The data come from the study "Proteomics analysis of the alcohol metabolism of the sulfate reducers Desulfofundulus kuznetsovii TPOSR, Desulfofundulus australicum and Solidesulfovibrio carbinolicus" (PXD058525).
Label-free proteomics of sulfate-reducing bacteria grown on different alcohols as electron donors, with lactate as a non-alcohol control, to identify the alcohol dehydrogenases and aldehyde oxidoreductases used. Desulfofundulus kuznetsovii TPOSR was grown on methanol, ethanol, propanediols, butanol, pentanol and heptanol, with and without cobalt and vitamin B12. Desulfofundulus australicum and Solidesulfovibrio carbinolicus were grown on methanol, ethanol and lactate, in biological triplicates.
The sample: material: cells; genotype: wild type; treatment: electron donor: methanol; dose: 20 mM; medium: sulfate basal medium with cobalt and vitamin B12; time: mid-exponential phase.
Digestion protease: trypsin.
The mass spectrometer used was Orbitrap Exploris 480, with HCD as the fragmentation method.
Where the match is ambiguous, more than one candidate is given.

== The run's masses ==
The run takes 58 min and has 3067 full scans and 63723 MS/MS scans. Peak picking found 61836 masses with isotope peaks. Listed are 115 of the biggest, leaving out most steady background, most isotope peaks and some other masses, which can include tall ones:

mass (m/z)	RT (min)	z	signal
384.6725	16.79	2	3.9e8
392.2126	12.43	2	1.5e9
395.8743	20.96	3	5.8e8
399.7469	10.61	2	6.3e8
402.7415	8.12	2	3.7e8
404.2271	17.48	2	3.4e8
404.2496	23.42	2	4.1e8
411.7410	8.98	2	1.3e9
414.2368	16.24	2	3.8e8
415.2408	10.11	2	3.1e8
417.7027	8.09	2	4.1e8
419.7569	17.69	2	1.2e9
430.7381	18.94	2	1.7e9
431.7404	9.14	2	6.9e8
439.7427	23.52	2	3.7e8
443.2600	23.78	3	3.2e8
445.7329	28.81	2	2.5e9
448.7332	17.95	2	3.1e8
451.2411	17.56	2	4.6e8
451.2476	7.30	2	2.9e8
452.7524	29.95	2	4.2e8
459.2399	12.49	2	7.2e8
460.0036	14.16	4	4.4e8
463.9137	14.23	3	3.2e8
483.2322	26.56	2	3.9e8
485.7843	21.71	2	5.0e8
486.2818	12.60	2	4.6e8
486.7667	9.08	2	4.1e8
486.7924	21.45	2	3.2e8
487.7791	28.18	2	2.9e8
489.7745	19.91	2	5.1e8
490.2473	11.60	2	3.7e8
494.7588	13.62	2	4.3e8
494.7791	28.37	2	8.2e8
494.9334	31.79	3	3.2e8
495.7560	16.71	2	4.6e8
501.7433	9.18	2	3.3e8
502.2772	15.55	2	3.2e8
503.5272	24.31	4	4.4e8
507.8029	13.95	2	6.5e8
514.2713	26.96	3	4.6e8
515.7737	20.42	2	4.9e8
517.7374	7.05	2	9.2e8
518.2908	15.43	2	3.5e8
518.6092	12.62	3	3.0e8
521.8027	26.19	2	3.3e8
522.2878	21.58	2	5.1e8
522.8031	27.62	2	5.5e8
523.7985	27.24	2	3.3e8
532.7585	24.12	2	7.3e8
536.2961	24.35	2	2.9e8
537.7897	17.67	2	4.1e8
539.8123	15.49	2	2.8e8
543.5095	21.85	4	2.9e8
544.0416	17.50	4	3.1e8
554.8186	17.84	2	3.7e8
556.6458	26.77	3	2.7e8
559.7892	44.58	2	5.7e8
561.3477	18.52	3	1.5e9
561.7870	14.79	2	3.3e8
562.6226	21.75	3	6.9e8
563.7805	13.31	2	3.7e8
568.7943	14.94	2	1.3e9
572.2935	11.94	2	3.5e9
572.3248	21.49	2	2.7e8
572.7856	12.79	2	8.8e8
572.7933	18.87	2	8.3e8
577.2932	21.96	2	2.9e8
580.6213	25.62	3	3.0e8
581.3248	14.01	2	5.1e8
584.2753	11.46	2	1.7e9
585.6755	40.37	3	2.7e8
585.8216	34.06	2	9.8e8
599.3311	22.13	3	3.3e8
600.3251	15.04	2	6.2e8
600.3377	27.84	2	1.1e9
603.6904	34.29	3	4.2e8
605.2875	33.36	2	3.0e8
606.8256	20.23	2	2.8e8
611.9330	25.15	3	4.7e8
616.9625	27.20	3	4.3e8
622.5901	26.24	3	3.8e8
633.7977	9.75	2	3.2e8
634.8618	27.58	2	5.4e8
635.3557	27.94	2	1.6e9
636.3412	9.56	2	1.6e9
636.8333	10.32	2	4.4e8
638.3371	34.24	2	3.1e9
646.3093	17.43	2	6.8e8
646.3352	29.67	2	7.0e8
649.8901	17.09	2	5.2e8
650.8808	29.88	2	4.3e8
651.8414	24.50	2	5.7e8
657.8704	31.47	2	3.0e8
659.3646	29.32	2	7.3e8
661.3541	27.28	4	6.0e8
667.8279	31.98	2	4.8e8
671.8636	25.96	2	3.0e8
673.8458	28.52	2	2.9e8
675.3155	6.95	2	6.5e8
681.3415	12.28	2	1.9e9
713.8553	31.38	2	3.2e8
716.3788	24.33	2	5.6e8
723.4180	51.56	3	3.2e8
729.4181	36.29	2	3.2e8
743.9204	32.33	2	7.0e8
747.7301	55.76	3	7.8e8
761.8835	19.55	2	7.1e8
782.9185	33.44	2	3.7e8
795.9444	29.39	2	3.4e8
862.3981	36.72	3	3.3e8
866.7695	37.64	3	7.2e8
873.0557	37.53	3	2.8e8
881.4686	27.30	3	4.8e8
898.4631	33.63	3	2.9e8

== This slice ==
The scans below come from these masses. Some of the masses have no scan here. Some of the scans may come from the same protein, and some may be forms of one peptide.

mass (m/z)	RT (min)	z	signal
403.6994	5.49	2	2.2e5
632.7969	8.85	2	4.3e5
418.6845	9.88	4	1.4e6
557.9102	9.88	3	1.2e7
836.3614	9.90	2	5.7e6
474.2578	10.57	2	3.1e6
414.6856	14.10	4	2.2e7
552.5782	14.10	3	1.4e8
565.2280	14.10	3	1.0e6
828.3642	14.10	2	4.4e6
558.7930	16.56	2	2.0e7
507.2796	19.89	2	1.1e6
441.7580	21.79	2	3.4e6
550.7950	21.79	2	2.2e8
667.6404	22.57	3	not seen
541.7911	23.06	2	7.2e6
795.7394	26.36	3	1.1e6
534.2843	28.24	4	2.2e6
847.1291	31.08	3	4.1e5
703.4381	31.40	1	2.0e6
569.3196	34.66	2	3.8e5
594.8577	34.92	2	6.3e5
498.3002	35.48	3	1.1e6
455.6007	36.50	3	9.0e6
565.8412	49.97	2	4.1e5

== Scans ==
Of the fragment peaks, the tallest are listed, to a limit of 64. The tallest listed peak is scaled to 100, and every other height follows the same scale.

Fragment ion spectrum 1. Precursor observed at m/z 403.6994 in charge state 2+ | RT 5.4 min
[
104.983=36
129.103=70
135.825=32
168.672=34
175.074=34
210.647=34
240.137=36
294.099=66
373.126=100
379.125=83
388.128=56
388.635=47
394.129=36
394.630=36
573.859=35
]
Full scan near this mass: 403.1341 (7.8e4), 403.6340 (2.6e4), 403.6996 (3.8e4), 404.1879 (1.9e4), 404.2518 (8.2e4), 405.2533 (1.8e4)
Assigned peaks: 129.10 y1-H2O | 240.14 b2-H2O
Suggested sequence: KEDSEAK (weak, 45%)

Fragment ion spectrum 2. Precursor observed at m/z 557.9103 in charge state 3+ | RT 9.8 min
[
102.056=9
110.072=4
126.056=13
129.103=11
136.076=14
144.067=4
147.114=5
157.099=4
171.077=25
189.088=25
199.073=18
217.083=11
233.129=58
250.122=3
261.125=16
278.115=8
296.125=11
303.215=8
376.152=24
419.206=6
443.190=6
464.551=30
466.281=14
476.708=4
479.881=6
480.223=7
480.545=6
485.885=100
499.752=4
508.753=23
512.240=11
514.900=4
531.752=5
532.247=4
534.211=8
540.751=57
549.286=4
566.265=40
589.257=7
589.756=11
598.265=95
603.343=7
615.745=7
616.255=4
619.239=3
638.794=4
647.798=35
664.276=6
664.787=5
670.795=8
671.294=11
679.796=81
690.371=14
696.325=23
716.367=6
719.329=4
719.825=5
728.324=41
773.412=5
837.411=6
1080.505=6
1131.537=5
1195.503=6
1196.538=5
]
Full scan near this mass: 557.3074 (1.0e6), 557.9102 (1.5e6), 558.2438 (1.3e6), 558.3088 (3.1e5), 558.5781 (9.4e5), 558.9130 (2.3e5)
Assigned peaks: 147.11 y1 | 303.22 y2 | 466.28 y3 | 603.34 y4 | 690.37 y5 | 837.41 y6 | 419.21 y6++ | 512.24 y8++ | 1080.51 y9 | 540.75 y9++ | 598.27 y10++ | 679.80 y11++ | 728.32 y12++ | 485.89 y12+++ | 217.08 b2 | 129.10 y1-H2O | 773.41 y6-CH4SO | 508.75 y9-CH4SO++ | 531.75 y9-H2O++ | 566.27 y10-CH4SO++ | 589.26 y10-H2O++ | 589.76 y10-NH3++ | 647.80 y11-CH4SO++ | 670.80 y11-H2O++ | 696.33 y12-CH4SO++ | 199.07 b2-H2O | 296.13 b3-H2O | 102.06 a1 | 189.09 a2 | 233.13 int(PY-CO) | 261.13 int(PY) | 376.15 int(PYD) | 619.24 int(PYDGGE) | 110.07 imm(H) | 136.08 imm(Y) | 671.29 y11-H2O++ 13C
Suggested sequence: ESPYDGGEM(ox)SHYRK (very strong, 99%)

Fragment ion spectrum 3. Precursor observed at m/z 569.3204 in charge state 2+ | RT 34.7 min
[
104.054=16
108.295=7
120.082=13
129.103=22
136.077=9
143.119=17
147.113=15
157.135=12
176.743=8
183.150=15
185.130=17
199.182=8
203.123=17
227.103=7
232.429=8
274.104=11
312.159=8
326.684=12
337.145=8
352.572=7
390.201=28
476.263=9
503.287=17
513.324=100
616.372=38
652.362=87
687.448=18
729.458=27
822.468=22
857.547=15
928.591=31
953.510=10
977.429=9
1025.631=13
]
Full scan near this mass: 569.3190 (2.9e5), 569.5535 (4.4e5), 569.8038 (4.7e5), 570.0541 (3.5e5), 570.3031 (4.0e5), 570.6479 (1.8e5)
Assigned peaks: 652.36 y5 | 326.68 y5++ | 822.47 y7 | 953.51 y8 | 185.13 b2 | 157.14 a2 | 104.05 imm(M)
Suggested sequence: ALMGLPPRPW (moderate, 65%)

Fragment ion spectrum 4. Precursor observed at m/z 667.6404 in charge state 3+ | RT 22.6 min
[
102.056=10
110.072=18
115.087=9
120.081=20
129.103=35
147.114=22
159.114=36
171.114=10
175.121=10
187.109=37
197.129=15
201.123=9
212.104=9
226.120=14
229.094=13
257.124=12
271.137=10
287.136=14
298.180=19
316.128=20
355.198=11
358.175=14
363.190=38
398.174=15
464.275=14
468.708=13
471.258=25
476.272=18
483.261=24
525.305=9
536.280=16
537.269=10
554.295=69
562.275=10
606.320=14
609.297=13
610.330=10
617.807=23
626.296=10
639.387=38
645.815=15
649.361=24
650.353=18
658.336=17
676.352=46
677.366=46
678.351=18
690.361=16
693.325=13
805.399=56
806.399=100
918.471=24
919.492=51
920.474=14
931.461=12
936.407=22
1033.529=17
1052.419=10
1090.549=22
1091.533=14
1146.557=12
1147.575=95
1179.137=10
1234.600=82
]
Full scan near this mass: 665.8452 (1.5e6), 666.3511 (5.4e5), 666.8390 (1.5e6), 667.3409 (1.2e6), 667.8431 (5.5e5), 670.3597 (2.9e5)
Assigned peaks: 175.12 y1 | 562.28 y4 | 693.33 y5 | 936.41 y8 | 468.71 y8++ | 690.36 b6 | 102.06 imm(E) | 110.07 imm(H) | 120.08 imm(F)
Suggested sequence: FGIRESPYDGGEMSHYR (strong, 90%)

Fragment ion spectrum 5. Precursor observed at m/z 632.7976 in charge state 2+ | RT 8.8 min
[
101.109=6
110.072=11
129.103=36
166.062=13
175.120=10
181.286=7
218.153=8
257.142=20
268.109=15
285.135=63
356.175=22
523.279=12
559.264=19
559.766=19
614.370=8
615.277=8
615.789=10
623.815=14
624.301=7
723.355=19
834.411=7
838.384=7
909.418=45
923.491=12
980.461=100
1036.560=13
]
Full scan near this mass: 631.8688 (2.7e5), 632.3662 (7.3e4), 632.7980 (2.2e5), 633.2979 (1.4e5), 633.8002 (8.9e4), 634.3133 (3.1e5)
Assigned peaks: 175.12 y1 | 523.28 y4 | 723.36 y6 | 838.38 y7 | 909.42 y8 | 980.46 y9 | 559.26 y10++ | 285.14 b2 | 356.18 b3 | 257.14 a2 | 110.07 imm(H) | 559.77 y10++ 13C
Suggested sequence: FHAADAENPHR (very strong, 99%)

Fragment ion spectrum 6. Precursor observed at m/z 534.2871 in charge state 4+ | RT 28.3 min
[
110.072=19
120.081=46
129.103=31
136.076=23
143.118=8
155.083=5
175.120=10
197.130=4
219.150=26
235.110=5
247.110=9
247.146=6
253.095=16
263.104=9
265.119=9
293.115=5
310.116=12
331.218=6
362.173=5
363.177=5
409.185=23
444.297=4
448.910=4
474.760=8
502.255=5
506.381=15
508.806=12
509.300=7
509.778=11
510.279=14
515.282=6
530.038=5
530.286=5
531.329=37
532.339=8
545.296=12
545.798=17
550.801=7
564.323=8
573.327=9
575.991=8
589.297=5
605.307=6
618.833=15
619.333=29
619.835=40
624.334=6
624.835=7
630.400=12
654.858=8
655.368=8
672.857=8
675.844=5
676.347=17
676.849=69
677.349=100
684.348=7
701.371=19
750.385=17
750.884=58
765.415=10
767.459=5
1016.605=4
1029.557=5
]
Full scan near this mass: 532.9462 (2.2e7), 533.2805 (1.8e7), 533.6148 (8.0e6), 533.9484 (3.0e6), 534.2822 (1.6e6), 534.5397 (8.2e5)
Assigned peaks: 175.12 y1 | 444.30 y4 | 531.33 y5 | 630.40 y6 | 767.46 y7 | 1029.56 y9 | 515.28 y9++ | 550.80 y10++ | 624.33 y11++ | 672.86 y12++ | 448.91 y12+++ | 701.37 y13++ | 765.42 y14++ | 575.99 y16+++ | 253.10 b2 | 310.12 b3 | 409.19 b4 | 605.31 b6 | 684.35 b13++ | 502.26 b14+++ | 530.04 p-NH3++++ | 110.07 imm(H) | 120.08 imm(F) | 530.29 p-NH3++++ 13C | 624.84 y11++ 13C
Suggested sequence: DHGVPVKGPFAFDHVSIGVR (very strong, 99%)

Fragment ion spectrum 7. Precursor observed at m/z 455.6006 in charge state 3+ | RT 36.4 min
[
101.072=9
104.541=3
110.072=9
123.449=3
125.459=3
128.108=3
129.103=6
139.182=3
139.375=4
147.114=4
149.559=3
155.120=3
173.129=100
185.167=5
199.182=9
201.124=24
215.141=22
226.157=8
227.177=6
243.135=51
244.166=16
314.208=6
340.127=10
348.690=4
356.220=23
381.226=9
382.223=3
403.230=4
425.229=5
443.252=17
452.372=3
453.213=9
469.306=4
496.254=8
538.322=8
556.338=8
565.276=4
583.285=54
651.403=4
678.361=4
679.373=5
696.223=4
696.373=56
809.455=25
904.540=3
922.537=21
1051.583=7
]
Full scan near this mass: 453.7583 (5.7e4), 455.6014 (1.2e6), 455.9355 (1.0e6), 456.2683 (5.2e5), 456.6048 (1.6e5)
Assigned peaks: 147.11 y1 | 244.17 y2 | 381.23 y3 | 496.25 y4 | 583.29 y5 | 696.37 y6 | 348.69 y6++ | 809.46 y7 | 922.54 y8 | 1051.58 y9 | 201.12 b2 | 314.21 b3 | 443.25 b4 | 556.34 b5 | 129.10 y1-H2O | 226.16 y2-H2O | 565.28 y5-H2O | 678.36 y6-H2O | 538.32 b5-H2O | 651.40 b6-H2O | 173.13 a2 | 199.18 int(LL-CO) | 215.14 int(LE-CO) | 227.18 int(LL) | 243.14 int(LE) | 340.13 int(SDH) | 356.22 int(LEL) | 453.21 int(LSDH) | 469.31 int(LELL) | 110.07 imm(H)
Suggested sequence: TVLELLLSDHPK (very strong, 99%)

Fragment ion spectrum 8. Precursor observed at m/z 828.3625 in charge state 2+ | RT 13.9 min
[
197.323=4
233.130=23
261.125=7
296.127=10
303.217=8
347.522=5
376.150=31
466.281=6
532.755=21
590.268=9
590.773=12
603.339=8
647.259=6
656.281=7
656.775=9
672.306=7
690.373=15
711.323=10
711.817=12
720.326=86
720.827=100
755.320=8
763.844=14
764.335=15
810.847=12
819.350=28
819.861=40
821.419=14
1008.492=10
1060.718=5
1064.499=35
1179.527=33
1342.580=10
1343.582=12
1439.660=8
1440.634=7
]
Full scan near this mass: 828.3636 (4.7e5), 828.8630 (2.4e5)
Compared with scan 2, this peptide measures about 16.00 Da lighter. The peaks in common include that scan's y2, y3, y4 and y5. Shifted by that mass, divided by the ion's charge: that scan's y6 to 821.42, y9 to 1064.50, y9++ to 532.76, y10++ to 590.27, y12++ to 720.33.
Assigned peaks: 303.22 y2 | 466.28 y3 | 603.34 y4 | 690.37 y5 | 821.42 y6 | 1064.50 y9 | 532.76 y9++ | 1179.53 y10 | 590.27 y10++ | 1342.58 y11 | 1439.66 y12 | 720.33 y12++ | 763.84 y13++ | 755.32 b13++ | 711.32 y12-H2O++ | 711.82 y12-NH3++ | 296.13 b3-H2O | 819.35 p-H2O++ | 819.86 p-NH3++ | 233.13 int(PY-CO) | 261.13 int(PY) | 376.15 int(PYD) | 590.77 y10++ 13C | 720.83 y12++ 13C | 1343.58 y11 13C
Suggested sequence: ESPYDGGEMSHYRK (very strong, 99%)

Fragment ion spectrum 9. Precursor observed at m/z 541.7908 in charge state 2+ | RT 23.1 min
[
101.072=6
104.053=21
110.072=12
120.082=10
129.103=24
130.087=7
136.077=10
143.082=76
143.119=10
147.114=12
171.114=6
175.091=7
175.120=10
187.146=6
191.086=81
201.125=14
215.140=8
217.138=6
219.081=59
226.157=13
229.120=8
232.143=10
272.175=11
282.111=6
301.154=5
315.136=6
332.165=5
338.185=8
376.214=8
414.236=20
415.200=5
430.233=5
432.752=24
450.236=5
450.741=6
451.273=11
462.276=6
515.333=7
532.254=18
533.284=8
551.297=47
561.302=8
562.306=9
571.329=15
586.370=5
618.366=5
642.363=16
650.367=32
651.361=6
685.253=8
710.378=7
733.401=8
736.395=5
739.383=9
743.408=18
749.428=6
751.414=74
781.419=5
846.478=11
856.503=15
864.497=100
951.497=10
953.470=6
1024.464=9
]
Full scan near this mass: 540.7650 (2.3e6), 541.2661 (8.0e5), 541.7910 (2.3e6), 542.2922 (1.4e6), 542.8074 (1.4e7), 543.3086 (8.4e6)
Assigned peaks: 147.11 y1 | 301.15 y3 | 414.24 y4 | 551.30 y5 | 650.37 y6 | 751.41 y7 | 376.21 y7++ | 864.50 y8 | 432.75 y8++ | 219.08 b2 | 332.17 b3 | 129.10 y1-H2O | 130.09 y1-NH3 | 533.28 y5-H2O | 733.40 y7-H2O | 846.48 y8-H2O | 415.20 b4-H2O | 191.09 a2 | 187.15 int(LT-CO) | 201.13 int(TV) | 215.14 int(LT) | 338.19 int(TVH) | 104.05 imm(M) | 110.07 imm(H)
Suggested sequence: SMLTVHID(-h2o)GK (strong, 85%)

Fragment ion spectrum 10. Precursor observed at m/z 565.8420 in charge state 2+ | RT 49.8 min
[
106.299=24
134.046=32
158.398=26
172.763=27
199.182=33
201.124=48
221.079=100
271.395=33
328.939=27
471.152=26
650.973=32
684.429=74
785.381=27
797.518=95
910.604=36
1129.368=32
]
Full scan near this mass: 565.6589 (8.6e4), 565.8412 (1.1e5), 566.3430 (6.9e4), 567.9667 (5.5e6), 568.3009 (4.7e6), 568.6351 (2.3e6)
Assigned peaks: 134.05 y1 | 221.08 y2 | 684.43 b6 | 797.52 b7 | 910.60 b8 | 201.12 int(TV)
Suggested sequence: KTVLELLLSD (strong, 90%)

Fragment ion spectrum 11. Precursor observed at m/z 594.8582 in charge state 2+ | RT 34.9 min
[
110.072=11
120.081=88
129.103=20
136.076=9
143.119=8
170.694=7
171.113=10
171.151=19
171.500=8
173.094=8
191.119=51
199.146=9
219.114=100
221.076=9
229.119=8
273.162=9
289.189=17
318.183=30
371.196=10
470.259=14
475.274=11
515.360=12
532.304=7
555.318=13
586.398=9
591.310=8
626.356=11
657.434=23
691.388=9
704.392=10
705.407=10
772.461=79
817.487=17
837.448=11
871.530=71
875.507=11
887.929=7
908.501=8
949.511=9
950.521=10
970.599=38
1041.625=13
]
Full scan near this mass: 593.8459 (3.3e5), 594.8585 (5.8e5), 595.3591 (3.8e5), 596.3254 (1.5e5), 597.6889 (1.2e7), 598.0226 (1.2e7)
Assigned peaks: 289.19 y3 | 515.36 y5 | 586.40 y6 | 657.43 y7 | 772.46 y8 | 871.53 y9 | 970.60 y10 | 219.11 b2 | 318.18 b3 | 129.10 y1-H2O | 191.12 a2 | 143.12 int(AV-CO) | 171.11 int(AV) | 171.15 int(VV-CO) | 199.15 int(VV) | 371.20 int(DAAL) | 120.08 imm(F)
Suggested sequence: FAVVDAALLAAK (very strong, 99%)

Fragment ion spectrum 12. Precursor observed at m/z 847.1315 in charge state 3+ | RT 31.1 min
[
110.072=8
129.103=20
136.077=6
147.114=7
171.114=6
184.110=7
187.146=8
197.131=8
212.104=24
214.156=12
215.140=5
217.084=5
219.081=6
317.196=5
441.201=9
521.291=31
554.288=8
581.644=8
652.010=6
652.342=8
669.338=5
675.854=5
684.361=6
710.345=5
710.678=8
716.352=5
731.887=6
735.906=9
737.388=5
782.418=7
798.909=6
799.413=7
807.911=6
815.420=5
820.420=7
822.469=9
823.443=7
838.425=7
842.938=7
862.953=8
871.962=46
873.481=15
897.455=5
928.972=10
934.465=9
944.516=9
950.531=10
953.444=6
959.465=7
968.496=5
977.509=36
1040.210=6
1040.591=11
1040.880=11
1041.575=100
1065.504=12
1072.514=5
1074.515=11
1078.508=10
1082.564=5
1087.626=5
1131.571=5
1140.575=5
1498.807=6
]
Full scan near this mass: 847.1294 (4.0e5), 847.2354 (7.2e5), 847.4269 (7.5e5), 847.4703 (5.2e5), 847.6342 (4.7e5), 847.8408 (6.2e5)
Assigned peaks: 317.20 y3 | 873.48 y9 | 944.52 y10 | 1041.58 y11 | 521.29 y11++ | 219.08 b2 | 669.34 b6 | 782.42 b7 | 897.46 b8 | 1082.56 b10 | 1498.81 b14 | 684.36 b13-H2O++ | 110.07 imm(H)
Suggested sequence: SMLTVHIDGKTTTIPAGGTILDAAR (strong, 90%)

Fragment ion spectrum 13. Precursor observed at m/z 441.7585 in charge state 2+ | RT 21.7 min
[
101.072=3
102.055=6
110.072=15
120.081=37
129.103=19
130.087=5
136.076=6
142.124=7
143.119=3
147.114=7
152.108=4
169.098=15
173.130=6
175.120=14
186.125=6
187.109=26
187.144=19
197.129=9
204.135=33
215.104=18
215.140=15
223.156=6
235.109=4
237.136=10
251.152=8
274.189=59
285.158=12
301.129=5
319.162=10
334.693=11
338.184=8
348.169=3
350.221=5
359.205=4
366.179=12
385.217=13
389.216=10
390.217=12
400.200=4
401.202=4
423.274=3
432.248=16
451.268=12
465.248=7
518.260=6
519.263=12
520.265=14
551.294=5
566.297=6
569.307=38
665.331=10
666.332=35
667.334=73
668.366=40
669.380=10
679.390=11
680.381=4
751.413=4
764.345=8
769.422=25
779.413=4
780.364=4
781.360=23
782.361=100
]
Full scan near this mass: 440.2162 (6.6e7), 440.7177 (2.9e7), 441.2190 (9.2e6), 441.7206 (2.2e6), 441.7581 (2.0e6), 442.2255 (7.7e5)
Assigned peaks: 147.11 y1 | 204.14 y2 | 319.16 y3 | 432.25 y4 | 569.31 y5 | 285.16 y5++ | 334.69 y6++ | 769.42 y7 | 385.22 y7++ | 215.14 b2 | 451.27 b4 | 679.39 b6 | 129.10 y1-H2O | 130.09 y1-NH3 | 186.13 y2-H2O | 187.11 y2-NH3 | 551.29 y5-H2O | 751.41 y7-H2O | 197.13 b2-H2O | 187.14 a2 | 423.27 a4 | 338.18 int(TVH) | 350.22 int(VHI) | 366.18 int(HID) | 465.25 int(VHID) | 110.07 imm(H)
Suggested sequence: LTVHIDGK (very strong, 99%)

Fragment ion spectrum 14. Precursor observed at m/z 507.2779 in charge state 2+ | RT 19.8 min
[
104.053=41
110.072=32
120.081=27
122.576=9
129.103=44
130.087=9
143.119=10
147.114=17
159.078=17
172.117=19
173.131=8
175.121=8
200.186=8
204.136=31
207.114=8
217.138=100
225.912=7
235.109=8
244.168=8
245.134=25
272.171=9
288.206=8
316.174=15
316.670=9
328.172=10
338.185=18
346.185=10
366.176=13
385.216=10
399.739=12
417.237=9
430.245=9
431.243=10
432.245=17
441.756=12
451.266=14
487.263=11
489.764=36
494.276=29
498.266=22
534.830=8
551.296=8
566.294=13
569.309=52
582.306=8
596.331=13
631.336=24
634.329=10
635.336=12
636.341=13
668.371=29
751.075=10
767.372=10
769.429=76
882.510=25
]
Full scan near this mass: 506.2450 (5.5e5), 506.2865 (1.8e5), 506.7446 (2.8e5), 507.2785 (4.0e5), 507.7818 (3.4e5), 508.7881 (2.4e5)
Relative to scan 13, the neutral mass is about 131.04 Da heavier. The peaks in common include that scan's y1, y2, y4, y5, y7 and y7++. Shifted by that mass: scan 13's b2 to 346.19 (b3 here), b4 to 582.31 (b5 here).
Assigned peaks: 147.11 y1 | 204.14 y2 | 432.25 y4 | 569.31 y5 | 668.37 y6 | 769.43 y7 | 385.22 y7++ | 882.51 y8 | 441.76 y8++ | 245.13 b2 | 346.19 b3 | 582.31 b5 | 129.10 y1-H2O | 130.09 y1-NH3 | 551.30 y5-H2O | 328.17 b3-H2O | 217.14 a2 | 498.27 p-H2O++ | 338.19 int(TVH) | 451.27 int(LTVH) | 104.05 imm(M) | 110.07 imm(H)
Suggested sequence: MLTVHIDGK (very strong, 99%)

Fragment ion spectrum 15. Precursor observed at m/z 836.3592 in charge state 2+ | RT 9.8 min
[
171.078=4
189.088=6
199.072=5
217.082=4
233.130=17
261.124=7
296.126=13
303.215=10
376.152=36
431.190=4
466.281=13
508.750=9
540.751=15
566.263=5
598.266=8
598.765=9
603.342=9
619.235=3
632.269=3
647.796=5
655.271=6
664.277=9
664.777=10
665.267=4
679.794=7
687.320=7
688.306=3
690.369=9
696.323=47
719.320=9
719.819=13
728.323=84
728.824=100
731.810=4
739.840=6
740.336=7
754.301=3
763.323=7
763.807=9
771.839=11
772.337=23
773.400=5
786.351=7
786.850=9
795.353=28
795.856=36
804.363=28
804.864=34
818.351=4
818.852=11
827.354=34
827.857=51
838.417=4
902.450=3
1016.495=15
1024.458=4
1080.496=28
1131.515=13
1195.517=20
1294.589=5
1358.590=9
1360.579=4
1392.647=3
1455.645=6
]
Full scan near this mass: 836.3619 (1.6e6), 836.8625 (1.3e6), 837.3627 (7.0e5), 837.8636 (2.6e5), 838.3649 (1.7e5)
The same neutral mass as scan 2, at another charge and at about the same time. Shared peaks include scan 2's y3, y4, y5, y9, y9++, y10++, y11++ and y12++.
Assigned peaks: 303.22 y2 | 466.28 y3 | 603.34 y4 | 690.37 y5 | 1080.50 y9 | 540.75 y9++ | 1195.52 y10 | 598.27 y10++ | 1358.59 y11 | 679.79 y11++ | 1455.65 y12 | 728.32 y12++ | 771.84 y13++ | 217.08 b2 | 902.45 y7-CH4SO | 1016.50 y9-CH4SO | 508.75 y9-CH4SO++ | 566.26 y10-CH4SO++ | 1294.59 y11-CH4SO | 647.80 y11-CH4SO++ | 696.32 y12-CH4SO++ | 719.32 y12-H2O++ | 719.82 y12-NH3++ | 739.84 y13-CH4SO++ | 763.32 y13-NH3++ | 199.07 b2-H2O | 296.13 b3-H2O | 754.30 b13-H2O++ | 189.09 a2 | 804.36 p-CH4SO++ | 827.35 p-H2O++ | 827.86 p-NH3++ | 233.13 int(PY-CO) | 261.12 int(PY) | 376.15 int(PYD) | 619.24 int(PYDGGE) | 598.77 y10++ 13C | 728.82 y12++ 13C | 740.34 y13-CH4SO++ 13C | 804.86 p-CH4SO++ 13C
Suggested sequence: ESPYDGGEM(ox)SHYRK (very strong, 99%)

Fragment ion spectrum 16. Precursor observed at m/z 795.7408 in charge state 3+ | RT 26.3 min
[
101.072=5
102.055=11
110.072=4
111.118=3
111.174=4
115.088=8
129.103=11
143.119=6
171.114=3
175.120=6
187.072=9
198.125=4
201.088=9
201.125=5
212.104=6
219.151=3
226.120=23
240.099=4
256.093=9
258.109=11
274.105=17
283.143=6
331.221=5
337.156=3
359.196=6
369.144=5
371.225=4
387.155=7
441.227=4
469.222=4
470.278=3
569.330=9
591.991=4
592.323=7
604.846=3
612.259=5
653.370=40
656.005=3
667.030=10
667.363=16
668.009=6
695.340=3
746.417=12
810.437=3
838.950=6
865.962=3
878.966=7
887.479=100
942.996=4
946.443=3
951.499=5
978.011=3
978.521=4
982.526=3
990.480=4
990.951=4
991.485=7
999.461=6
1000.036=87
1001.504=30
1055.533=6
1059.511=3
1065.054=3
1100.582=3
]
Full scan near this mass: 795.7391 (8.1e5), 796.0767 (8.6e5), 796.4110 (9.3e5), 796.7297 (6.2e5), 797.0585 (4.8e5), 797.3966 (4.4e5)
Assigned peaks: 175.12 y1 | 331.22 y2 | 371.23 y6++ | 470.28 y8++ | 569.33 y10++ | 604.85 y11++ | 653.37 y12++ | 746.42 y13++ | 810.44 y14++ | 838.95 y15++ | 887.48 y16++ | 951.50 y17++ | 1000.04 y18++ | 187.07 b2 | 258.11 b3 | 387.16 b4 | 612.26 b6 | 878.97 y16-NH3++ | 943.00 y17-NH3++ | 1055.53 y19-H2O++ | 240.10 b3-H2O | 369.14 b4-H2O | 102.06 a1 | 198.13 int(PQ-CO) | 201.09 int(AE) | 226.12 int(PQ) | 283.14 int(QPG) | 469.22 int(PGQW) | 101.07 imm(Q)
Suggested sequence: EGAEPQPGQWPAPTPTPLAERR (very strong, 99%)

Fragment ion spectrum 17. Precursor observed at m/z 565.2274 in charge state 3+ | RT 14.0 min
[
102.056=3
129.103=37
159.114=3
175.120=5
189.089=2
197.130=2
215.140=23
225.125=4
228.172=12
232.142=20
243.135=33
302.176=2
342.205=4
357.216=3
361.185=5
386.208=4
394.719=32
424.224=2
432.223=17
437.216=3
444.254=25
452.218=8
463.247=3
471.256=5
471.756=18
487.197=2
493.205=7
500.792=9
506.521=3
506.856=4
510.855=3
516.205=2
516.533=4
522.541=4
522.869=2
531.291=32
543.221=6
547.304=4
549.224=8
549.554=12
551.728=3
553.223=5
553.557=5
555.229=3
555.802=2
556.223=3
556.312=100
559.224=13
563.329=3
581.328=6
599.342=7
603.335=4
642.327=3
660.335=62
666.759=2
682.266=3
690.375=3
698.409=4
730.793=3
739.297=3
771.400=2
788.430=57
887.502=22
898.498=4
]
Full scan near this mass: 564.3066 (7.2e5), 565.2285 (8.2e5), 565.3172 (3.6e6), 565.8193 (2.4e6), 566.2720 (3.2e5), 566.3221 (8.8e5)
Assigned peaks: 603.34 y4 | 302.18 y4++ | 690.38 y5 | 551.73 y9++ | 739.30 y12++ | 493.21 y12+++ | 129.10 y1-H2O | 225.13 y3-NH3++ | 543.22 y9-NH3++ | 682.27 y11-NH3++ | 730.79 y12-NH3++ | 102.06 a1 | 189.09 a2 | 559.22 p-H2O+++
Suggested sequence: ESPYDGGEMSHYRK + a calcium ion in place of two protons (+37.947 Da) (site open) (very weak, 35%)

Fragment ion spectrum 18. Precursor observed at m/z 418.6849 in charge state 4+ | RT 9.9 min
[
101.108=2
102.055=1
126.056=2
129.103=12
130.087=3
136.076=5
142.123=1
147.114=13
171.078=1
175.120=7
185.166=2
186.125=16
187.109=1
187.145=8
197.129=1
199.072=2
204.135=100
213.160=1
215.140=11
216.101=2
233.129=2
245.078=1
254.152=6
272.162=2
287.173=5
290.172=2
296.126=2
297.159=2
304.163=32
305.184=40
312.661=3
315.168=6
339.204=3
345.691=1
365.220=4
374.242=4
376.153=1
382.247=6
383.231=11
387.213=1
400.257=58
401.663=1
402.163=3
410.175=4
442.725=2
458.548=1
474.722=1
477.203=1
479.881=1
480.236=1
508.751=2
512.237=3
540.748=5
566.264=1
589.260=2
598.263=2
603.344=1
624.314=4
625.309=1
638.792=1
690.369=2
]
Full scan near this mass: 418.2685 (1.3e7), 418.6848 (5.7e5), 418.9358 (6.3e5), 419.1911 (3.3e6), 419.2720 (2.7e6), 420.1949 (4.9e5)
Same neutral mass as scan 2, at another charge and at about the same time. Shared peaks include that scan's y1, y4, y5, y8++, y9++ and y10++.
Assigned peaks: 147.11 y1 | 603.34 y4 | 690.37 y5 | 345.69 y5++ | 512.24 y8++ | 540.75 y9++ | 598.26 y10++ | 477.20 b4 | 129.10 y1-H2O | 130.09 y1-NH3 | 474.72 y7-H2O++ | 508.75 y9-CH4SO++ | 566.26 y10-CH4SO++ | 589.26 y10-H2O++ | 199.07 b2-H2O | 296.13 b3-H2O | 102.06 a1 | 101.11 imm(K) | 136.08 imm(Y)
Suggested sequence: ESPYDGGEM(ox)SHYRK (strong, 90%)

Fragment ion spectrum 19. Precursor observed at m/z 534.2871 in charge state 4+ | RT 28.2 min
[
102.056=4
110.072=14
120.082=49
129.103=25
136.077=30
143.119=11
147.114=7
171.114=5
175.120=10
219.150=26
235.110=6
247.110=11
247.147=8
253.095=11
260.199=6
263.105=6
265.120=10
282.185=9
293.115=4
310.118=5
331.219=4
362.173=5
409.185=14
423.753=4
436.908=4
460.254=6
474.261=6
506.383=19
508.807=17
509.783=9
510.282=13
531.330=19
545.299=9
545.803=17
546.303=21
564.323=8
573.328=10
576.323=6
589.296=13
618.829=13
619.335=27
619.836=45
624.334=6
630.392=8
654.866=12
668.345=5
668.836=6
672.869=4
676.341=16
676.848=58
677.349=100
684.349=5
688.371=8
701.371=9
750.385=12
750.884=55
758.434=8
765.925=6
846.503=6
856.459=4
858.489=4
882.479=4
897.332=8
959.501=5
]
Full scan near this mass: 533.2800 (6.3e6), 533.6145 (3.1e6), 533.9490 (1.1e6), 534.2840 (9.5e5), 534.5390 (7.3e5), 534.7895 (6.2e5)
The same precursor as scan 6 and at about the same time. Shared peaks include scan 6's b4, b13++, y1, y5, y6, y11++, y12++ and y13++.
Assigned peaks: 175.12 y1 | 531.33 y5 | 630.39 y6 | 882.48 y8 | 624.33 y11++ | 672.87 y12++ | 701.37 y13++ | 253.10 b2 | 310.12 b3 | 409.19 b4 | 684.35 b13++ | 110.07 imm(H) | 120.08 imm(F)
Suggested sequence: DHGVPVKGPFAFDHVSIGVR (very strong, 99%)

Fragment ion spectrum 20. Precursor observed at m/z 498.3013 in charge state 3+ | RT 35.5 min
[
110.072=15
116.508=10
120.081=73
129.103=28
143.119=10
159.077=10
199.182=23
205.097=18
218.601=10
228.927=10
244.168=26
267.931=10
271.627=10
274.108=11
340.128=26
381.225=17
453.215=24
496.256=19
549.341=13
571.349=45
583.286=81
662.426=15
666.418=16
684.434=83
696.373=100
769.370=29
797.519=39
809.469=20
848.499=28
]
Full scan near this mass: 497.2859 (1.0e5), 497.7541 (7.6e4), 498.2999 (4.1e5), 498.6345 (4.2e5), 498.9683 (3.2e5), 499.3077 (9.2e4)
Against scan 7, this peptide measures about 128.10 Da heavier. The peaks in common include that scan's y2, y3, y4, y5 and y6. Shifted by that mass: that scan's b4 to 571.35 (b5 here), b5 to 684.43 (b6 here).
Assigned peaks: 244.17 y2 | 381.23 y3 | 496.26 y4 | 583.29 y5 | 696.37 y6 | 571.35 b5 | 684.43 b6 | 797.52 b7 | 129.10 y1-H2O | 666.42 b6-H2O | 340.13 int(SDH) | 453.22 int(LSDH) | 110.07 imm(H)
Suggested sequence: KTVLELLLSDHPK (very strong, 99%)

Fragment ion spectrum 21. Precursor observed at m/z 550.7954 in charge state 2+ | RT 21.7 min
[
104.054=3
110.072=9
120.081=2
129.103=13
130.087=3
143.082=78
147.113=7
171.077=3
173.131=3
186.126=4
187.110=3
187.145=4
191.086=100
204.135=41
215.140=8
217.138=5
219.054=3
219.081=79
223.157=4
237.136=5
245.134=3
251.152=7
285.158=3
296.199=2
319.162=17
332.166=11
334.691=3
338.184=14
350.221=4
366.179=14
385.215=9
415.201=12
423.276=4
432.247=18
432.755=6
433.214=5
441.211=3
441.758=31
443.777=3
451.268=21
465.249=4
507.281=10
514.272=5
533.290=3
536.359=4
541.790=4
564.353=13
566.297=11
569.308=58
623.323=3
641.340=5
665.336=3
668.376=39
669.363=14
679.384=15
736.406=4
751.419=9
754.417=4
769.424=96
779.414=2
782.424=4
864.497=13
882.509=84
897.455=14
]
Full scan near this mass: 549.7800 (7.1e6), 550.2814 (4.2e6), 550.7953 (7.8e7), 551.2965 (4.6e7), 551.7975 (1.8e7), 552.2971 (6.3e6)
Compared with scan 9, this peptide measures about 18.01 Da heavier. Recurring here: scan 9's b2, b3 and y1. Shifted by that mass: that scan's y3 to 319.16, y4 to 432.25, y5 to 569.31, y6 to 668.38, y7 to 769.42.
Assigned peaks: 147.11 y1 | 204.14 y2 | 319.16 y3 | 432.25 y4 | 569.31 y5 | 285.16 y5++ | 668.38 y6 | 334.69 y6++ | 769.42 y7 | 385.22 y7++ | 882.51 y8 | 441.76 y8++ | 507.28 y9++ | 219.08 b2 | 332.17 b3 | 433.21 b4 | 782.42 b7 | 897.46 b8 | 129.10 y1-H2O | 130.09 y1-NH3 | 186.13 y2-H2O | 187.11 y2-NH3 | 751.42 y7-H2O | 864.50 y8-H2O | 432.76 y8-H2O++ | 415.20 b4-H2O | 514.27 b5-H2O | 191.09 a2 | 541.79 p-H2O++ | 187.15 int(LT-CO) | 215.14 int(LT) | 217.14 int(ML-CO) | 223.16 int(HI-CO) | 237.14 int(VH) | 245.13 int(ML) | 251.15 int(HI) | 338.18 int(TVH) | 350.22 int(VHI) | 366.18 int(HID) | 451.27 int(LTVH) | 465.25 int(VHID) | 104.05 imm(M) | 110.07 imm(H)
Suggested sequence: SMLTVHIDGK (very strong, 99%)

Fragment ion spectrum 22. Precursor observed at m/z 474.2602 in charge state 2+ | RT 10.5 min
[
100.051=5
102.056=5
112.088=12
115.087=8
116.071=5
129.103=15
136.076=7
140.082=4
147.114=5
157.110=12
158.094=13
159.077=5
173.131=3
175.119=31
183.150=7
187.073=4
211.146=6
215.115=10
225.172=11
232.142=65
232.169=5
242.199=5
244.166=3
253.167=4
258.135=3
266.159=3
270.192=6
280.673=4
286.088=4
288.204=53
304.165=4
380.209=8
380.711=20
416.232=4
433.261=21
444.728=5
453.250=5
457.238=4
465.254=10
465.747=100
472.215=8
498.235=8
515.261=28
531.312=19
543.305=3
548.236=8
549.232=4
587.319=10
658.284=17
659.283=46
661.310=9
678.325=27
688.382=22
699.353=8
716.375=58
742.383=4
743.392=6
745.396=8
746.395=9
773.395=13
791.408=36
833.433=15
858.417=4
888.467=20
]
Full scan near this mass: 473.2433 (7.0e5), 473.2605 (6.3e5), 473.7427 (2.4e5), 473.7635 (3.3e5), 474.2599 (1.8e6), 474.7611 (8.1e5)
Assigned peaks: 175.12 y1 | 232.14 y2 | 515.26 y5 | 258.14 y5++ | 678.33 y6 | 791.41 y7 | 270.19 b2 | 433.26 b3 | 716.38 b6 | 773.40 b7 | 157.11 y1-H2O | 158.09 y1-NH3 | 215.12 y2-NH3 | 498.24 y5-NH3 | 253.17 b2-NH3 | 416.23 b3-NH3 | 699.35 b6-NH3 | 242.20 a2 | 688.38 a6 | 465.25 p-H2O++ | 465.75 p-NH3++ | 159.08 int(GE-CO) | 187.07 int(GE) | 102.06 imm(E) | 112.09 imm(R-NH3) | 136.08 imm(Y)
Suggested sequence: RIYPGEGR (very strong, 99%)

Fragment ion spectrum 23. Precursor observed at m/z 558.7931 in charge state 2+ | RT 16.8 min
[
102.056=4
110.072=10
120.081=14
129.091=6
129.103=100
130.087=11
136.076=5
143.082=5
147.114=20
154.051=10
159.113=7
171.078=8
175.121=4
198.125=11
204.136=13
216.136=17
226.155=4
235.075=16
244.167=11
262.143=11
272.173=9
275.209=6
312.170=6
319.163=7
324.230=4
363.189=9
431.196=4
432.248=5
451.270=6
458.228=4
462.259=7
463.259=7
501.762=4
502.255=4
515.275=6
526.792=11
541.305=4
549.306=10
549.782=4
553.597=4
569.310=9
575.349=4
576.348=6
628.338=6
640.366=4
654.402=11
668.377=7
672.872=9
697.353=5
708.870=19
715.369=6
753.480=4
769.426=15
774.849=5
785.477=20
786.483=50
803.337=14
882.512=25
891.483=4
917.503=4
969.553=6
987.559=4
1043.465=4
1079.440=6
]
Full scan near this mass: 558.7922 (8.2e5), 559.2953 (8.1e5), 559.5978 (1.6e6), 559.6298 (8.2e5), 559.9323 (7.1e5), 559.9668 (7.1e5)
Relative to scan 21, this peptide measures about 16.00 Da heavier. Shared peaks include scan 21's y1, y2, y3, y4, y5, y6, y7 and y8. Shifted by that mass, divided by the ion's charge: that scan's b2 to 235.08, y9++ to 515.28.
Assigned peaks: 147.11 y1 | 204.14 y2 | 319.16 y3 | 432.25 y4 | 569.31 y5 | 668.38 y6 | 769.43 y7 | 882.51 y8 | 515.28 y9++ | 235.08 b2 | 129.10 y1-H2O | 130.09 y1-NH3 | 171.08 b2-CH4SO | 431.20 b4-H2O | 526.79 p-CH4SO++ | 549.78 p-H2O++ | 451.27 int(LTVH) | 110.07 imm(H)
Suggested sequence: SM(ox)LTVHIDGK (very strong, 99%)

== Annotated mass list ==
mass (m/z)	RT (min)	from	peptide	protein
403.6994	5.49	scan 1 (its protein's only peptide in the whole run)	KEDSEAK (only a guess)	AAA+ ATPase domain-containing protein (A0A4V0YQR9), if the peptide is right (rests on one peptide)
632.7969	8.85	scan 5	FHAADAENPHR	Cupin fold metalloprotein, WbuC family (A0A4P6HP21)
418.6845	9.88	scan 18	ESPYDGGEM(ox)SHYRK	NADH:ubiquinone oxidoreductase (A0A4V0YQC9)
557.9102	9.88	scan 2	ESPYDGGEM(ox)SHYRK	NADH:ubiquinone oxidoreductase (A0A4V0YQC9)
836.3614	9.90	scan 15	ESPYDGGEM(ox)SHYRK	NADH:ubiquinone oxidoreductase (A0A4V0YQC9)
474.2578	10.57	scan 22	RIYPGEGR	VOC family protein (A0A4P6HSF0)
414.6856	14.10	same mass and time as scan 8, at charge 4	ESPYDGGEMSHYRK	NADH:ubiquinone oxidoreductase (A0A4V0YQC9)
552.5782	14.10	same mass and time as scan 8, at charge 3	ESPYDGGEMSHYRK	NADH:ubiquinone oxidoreductase (A0A4V0YQC9)
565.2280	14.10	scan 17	ESPYDGGEMSHYRK with a calcium ion in place of two protons (+37.947 Da); the site is not settled (only a guess)	NADH:ubiquinone oxidoreductase (A0A4V0YQC9), if the peptide is right
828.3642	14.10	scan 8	ESPYDGGEMSHYRK	NADH:ubiquinone oxidoreductase (A0A4V0YQC9)
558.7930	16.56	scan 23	SM(ox)LTVHIDGK	NADH:ubiquinone oxidoreductase (A0A4V0YQC9)
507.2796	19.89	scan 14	MLTVHIDGK	NADH:ubiquinone oxidoreductase (A0A4V0YQC9)
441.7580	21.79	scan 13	LTVHIDGK	NADH:ubiquinone oxidoreductase (A0A4V0YQC9)
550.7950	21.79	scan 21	SMLTVHIDGK	NADH:ubiquinone oxidoreductase (A0A4V0YQC9)
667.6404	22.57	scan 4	FGIRESPYDGGEMSHYR	NADH:ubiquinone oxidoreductase (A0A4V0YQC9)
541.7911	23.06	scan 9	SMLTVHID(-h2o)GK	NADH:ubiquinone oxidoreductase (A0A4V0YQC9)
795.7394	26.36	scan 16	EGAEPQPGQWPAPTPTPLAERR	VOC family protein (A0A4P6HSF0)
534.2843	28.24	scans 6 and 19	DHGVPVKGPFAFDHVSIGVR	VOC family protein (A0A4P6HSF0)
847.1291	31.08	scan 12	SMLTVHIDGKTTTIPAGGTILDAAR	NADH:ubiquinone oxidoreductase (A0A4V0YQC9)
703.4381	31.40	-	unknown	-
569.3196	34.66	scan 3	ALMGLPPRPW (uncertain)	Cupin fold metalloprotein, WbuC family (A0A4P6HP21), if the peptide is right
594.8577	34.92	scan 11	FAVVDAALLAAK	Cupin fold metalloprotein, WbuC family (A0A4P6HP21)
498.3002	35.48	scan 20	KTVLELLLSDHPK	NADH:ubiquinone oxidoreductase (A0A4V0YQC9)
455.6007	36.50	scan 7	TVLELLLSDHPK	NADH:ubiquinone oxidoreductase (A0A4V0YQC9)
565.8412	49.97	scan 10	KTVLELLLSD	NADH:ubiquinone oxidoreductase (A0A4V0YQC9)

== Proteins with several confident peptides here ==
- Scans 2, 4, 7, 8, 9, 10, 12, 13, 14, 15, 18, 20, 21 and 23: 9 peptides of NADH:ubiquinone oxidoreductase (C3Y92_00840, A0A4V0YQC9, Solidesulfovibrio carbinolicus). These scans cover residues 2-26, 91-103 and 123-140 of its 585 residues. Scan 17 may belong here too.
- Scans 5 and 11: 2 peptides of Cupin fold metalloprotein, WbuC family (C3Y92_17925, A0A4P6HP21, Solidesulfovibrio carbinolicus). These scans cover residues 25-36 and 52-62 of its 191 residues. Scan 3 may belong here too.
- Scans 6, 16, 19 and 22: 3 peptides of VOC family protein (C3Y92_18500, A0A4P6HSF0, Solidesulfovibrio carbinolicus). These scans cover residues 68-87 and 156-184 of its 192 residues.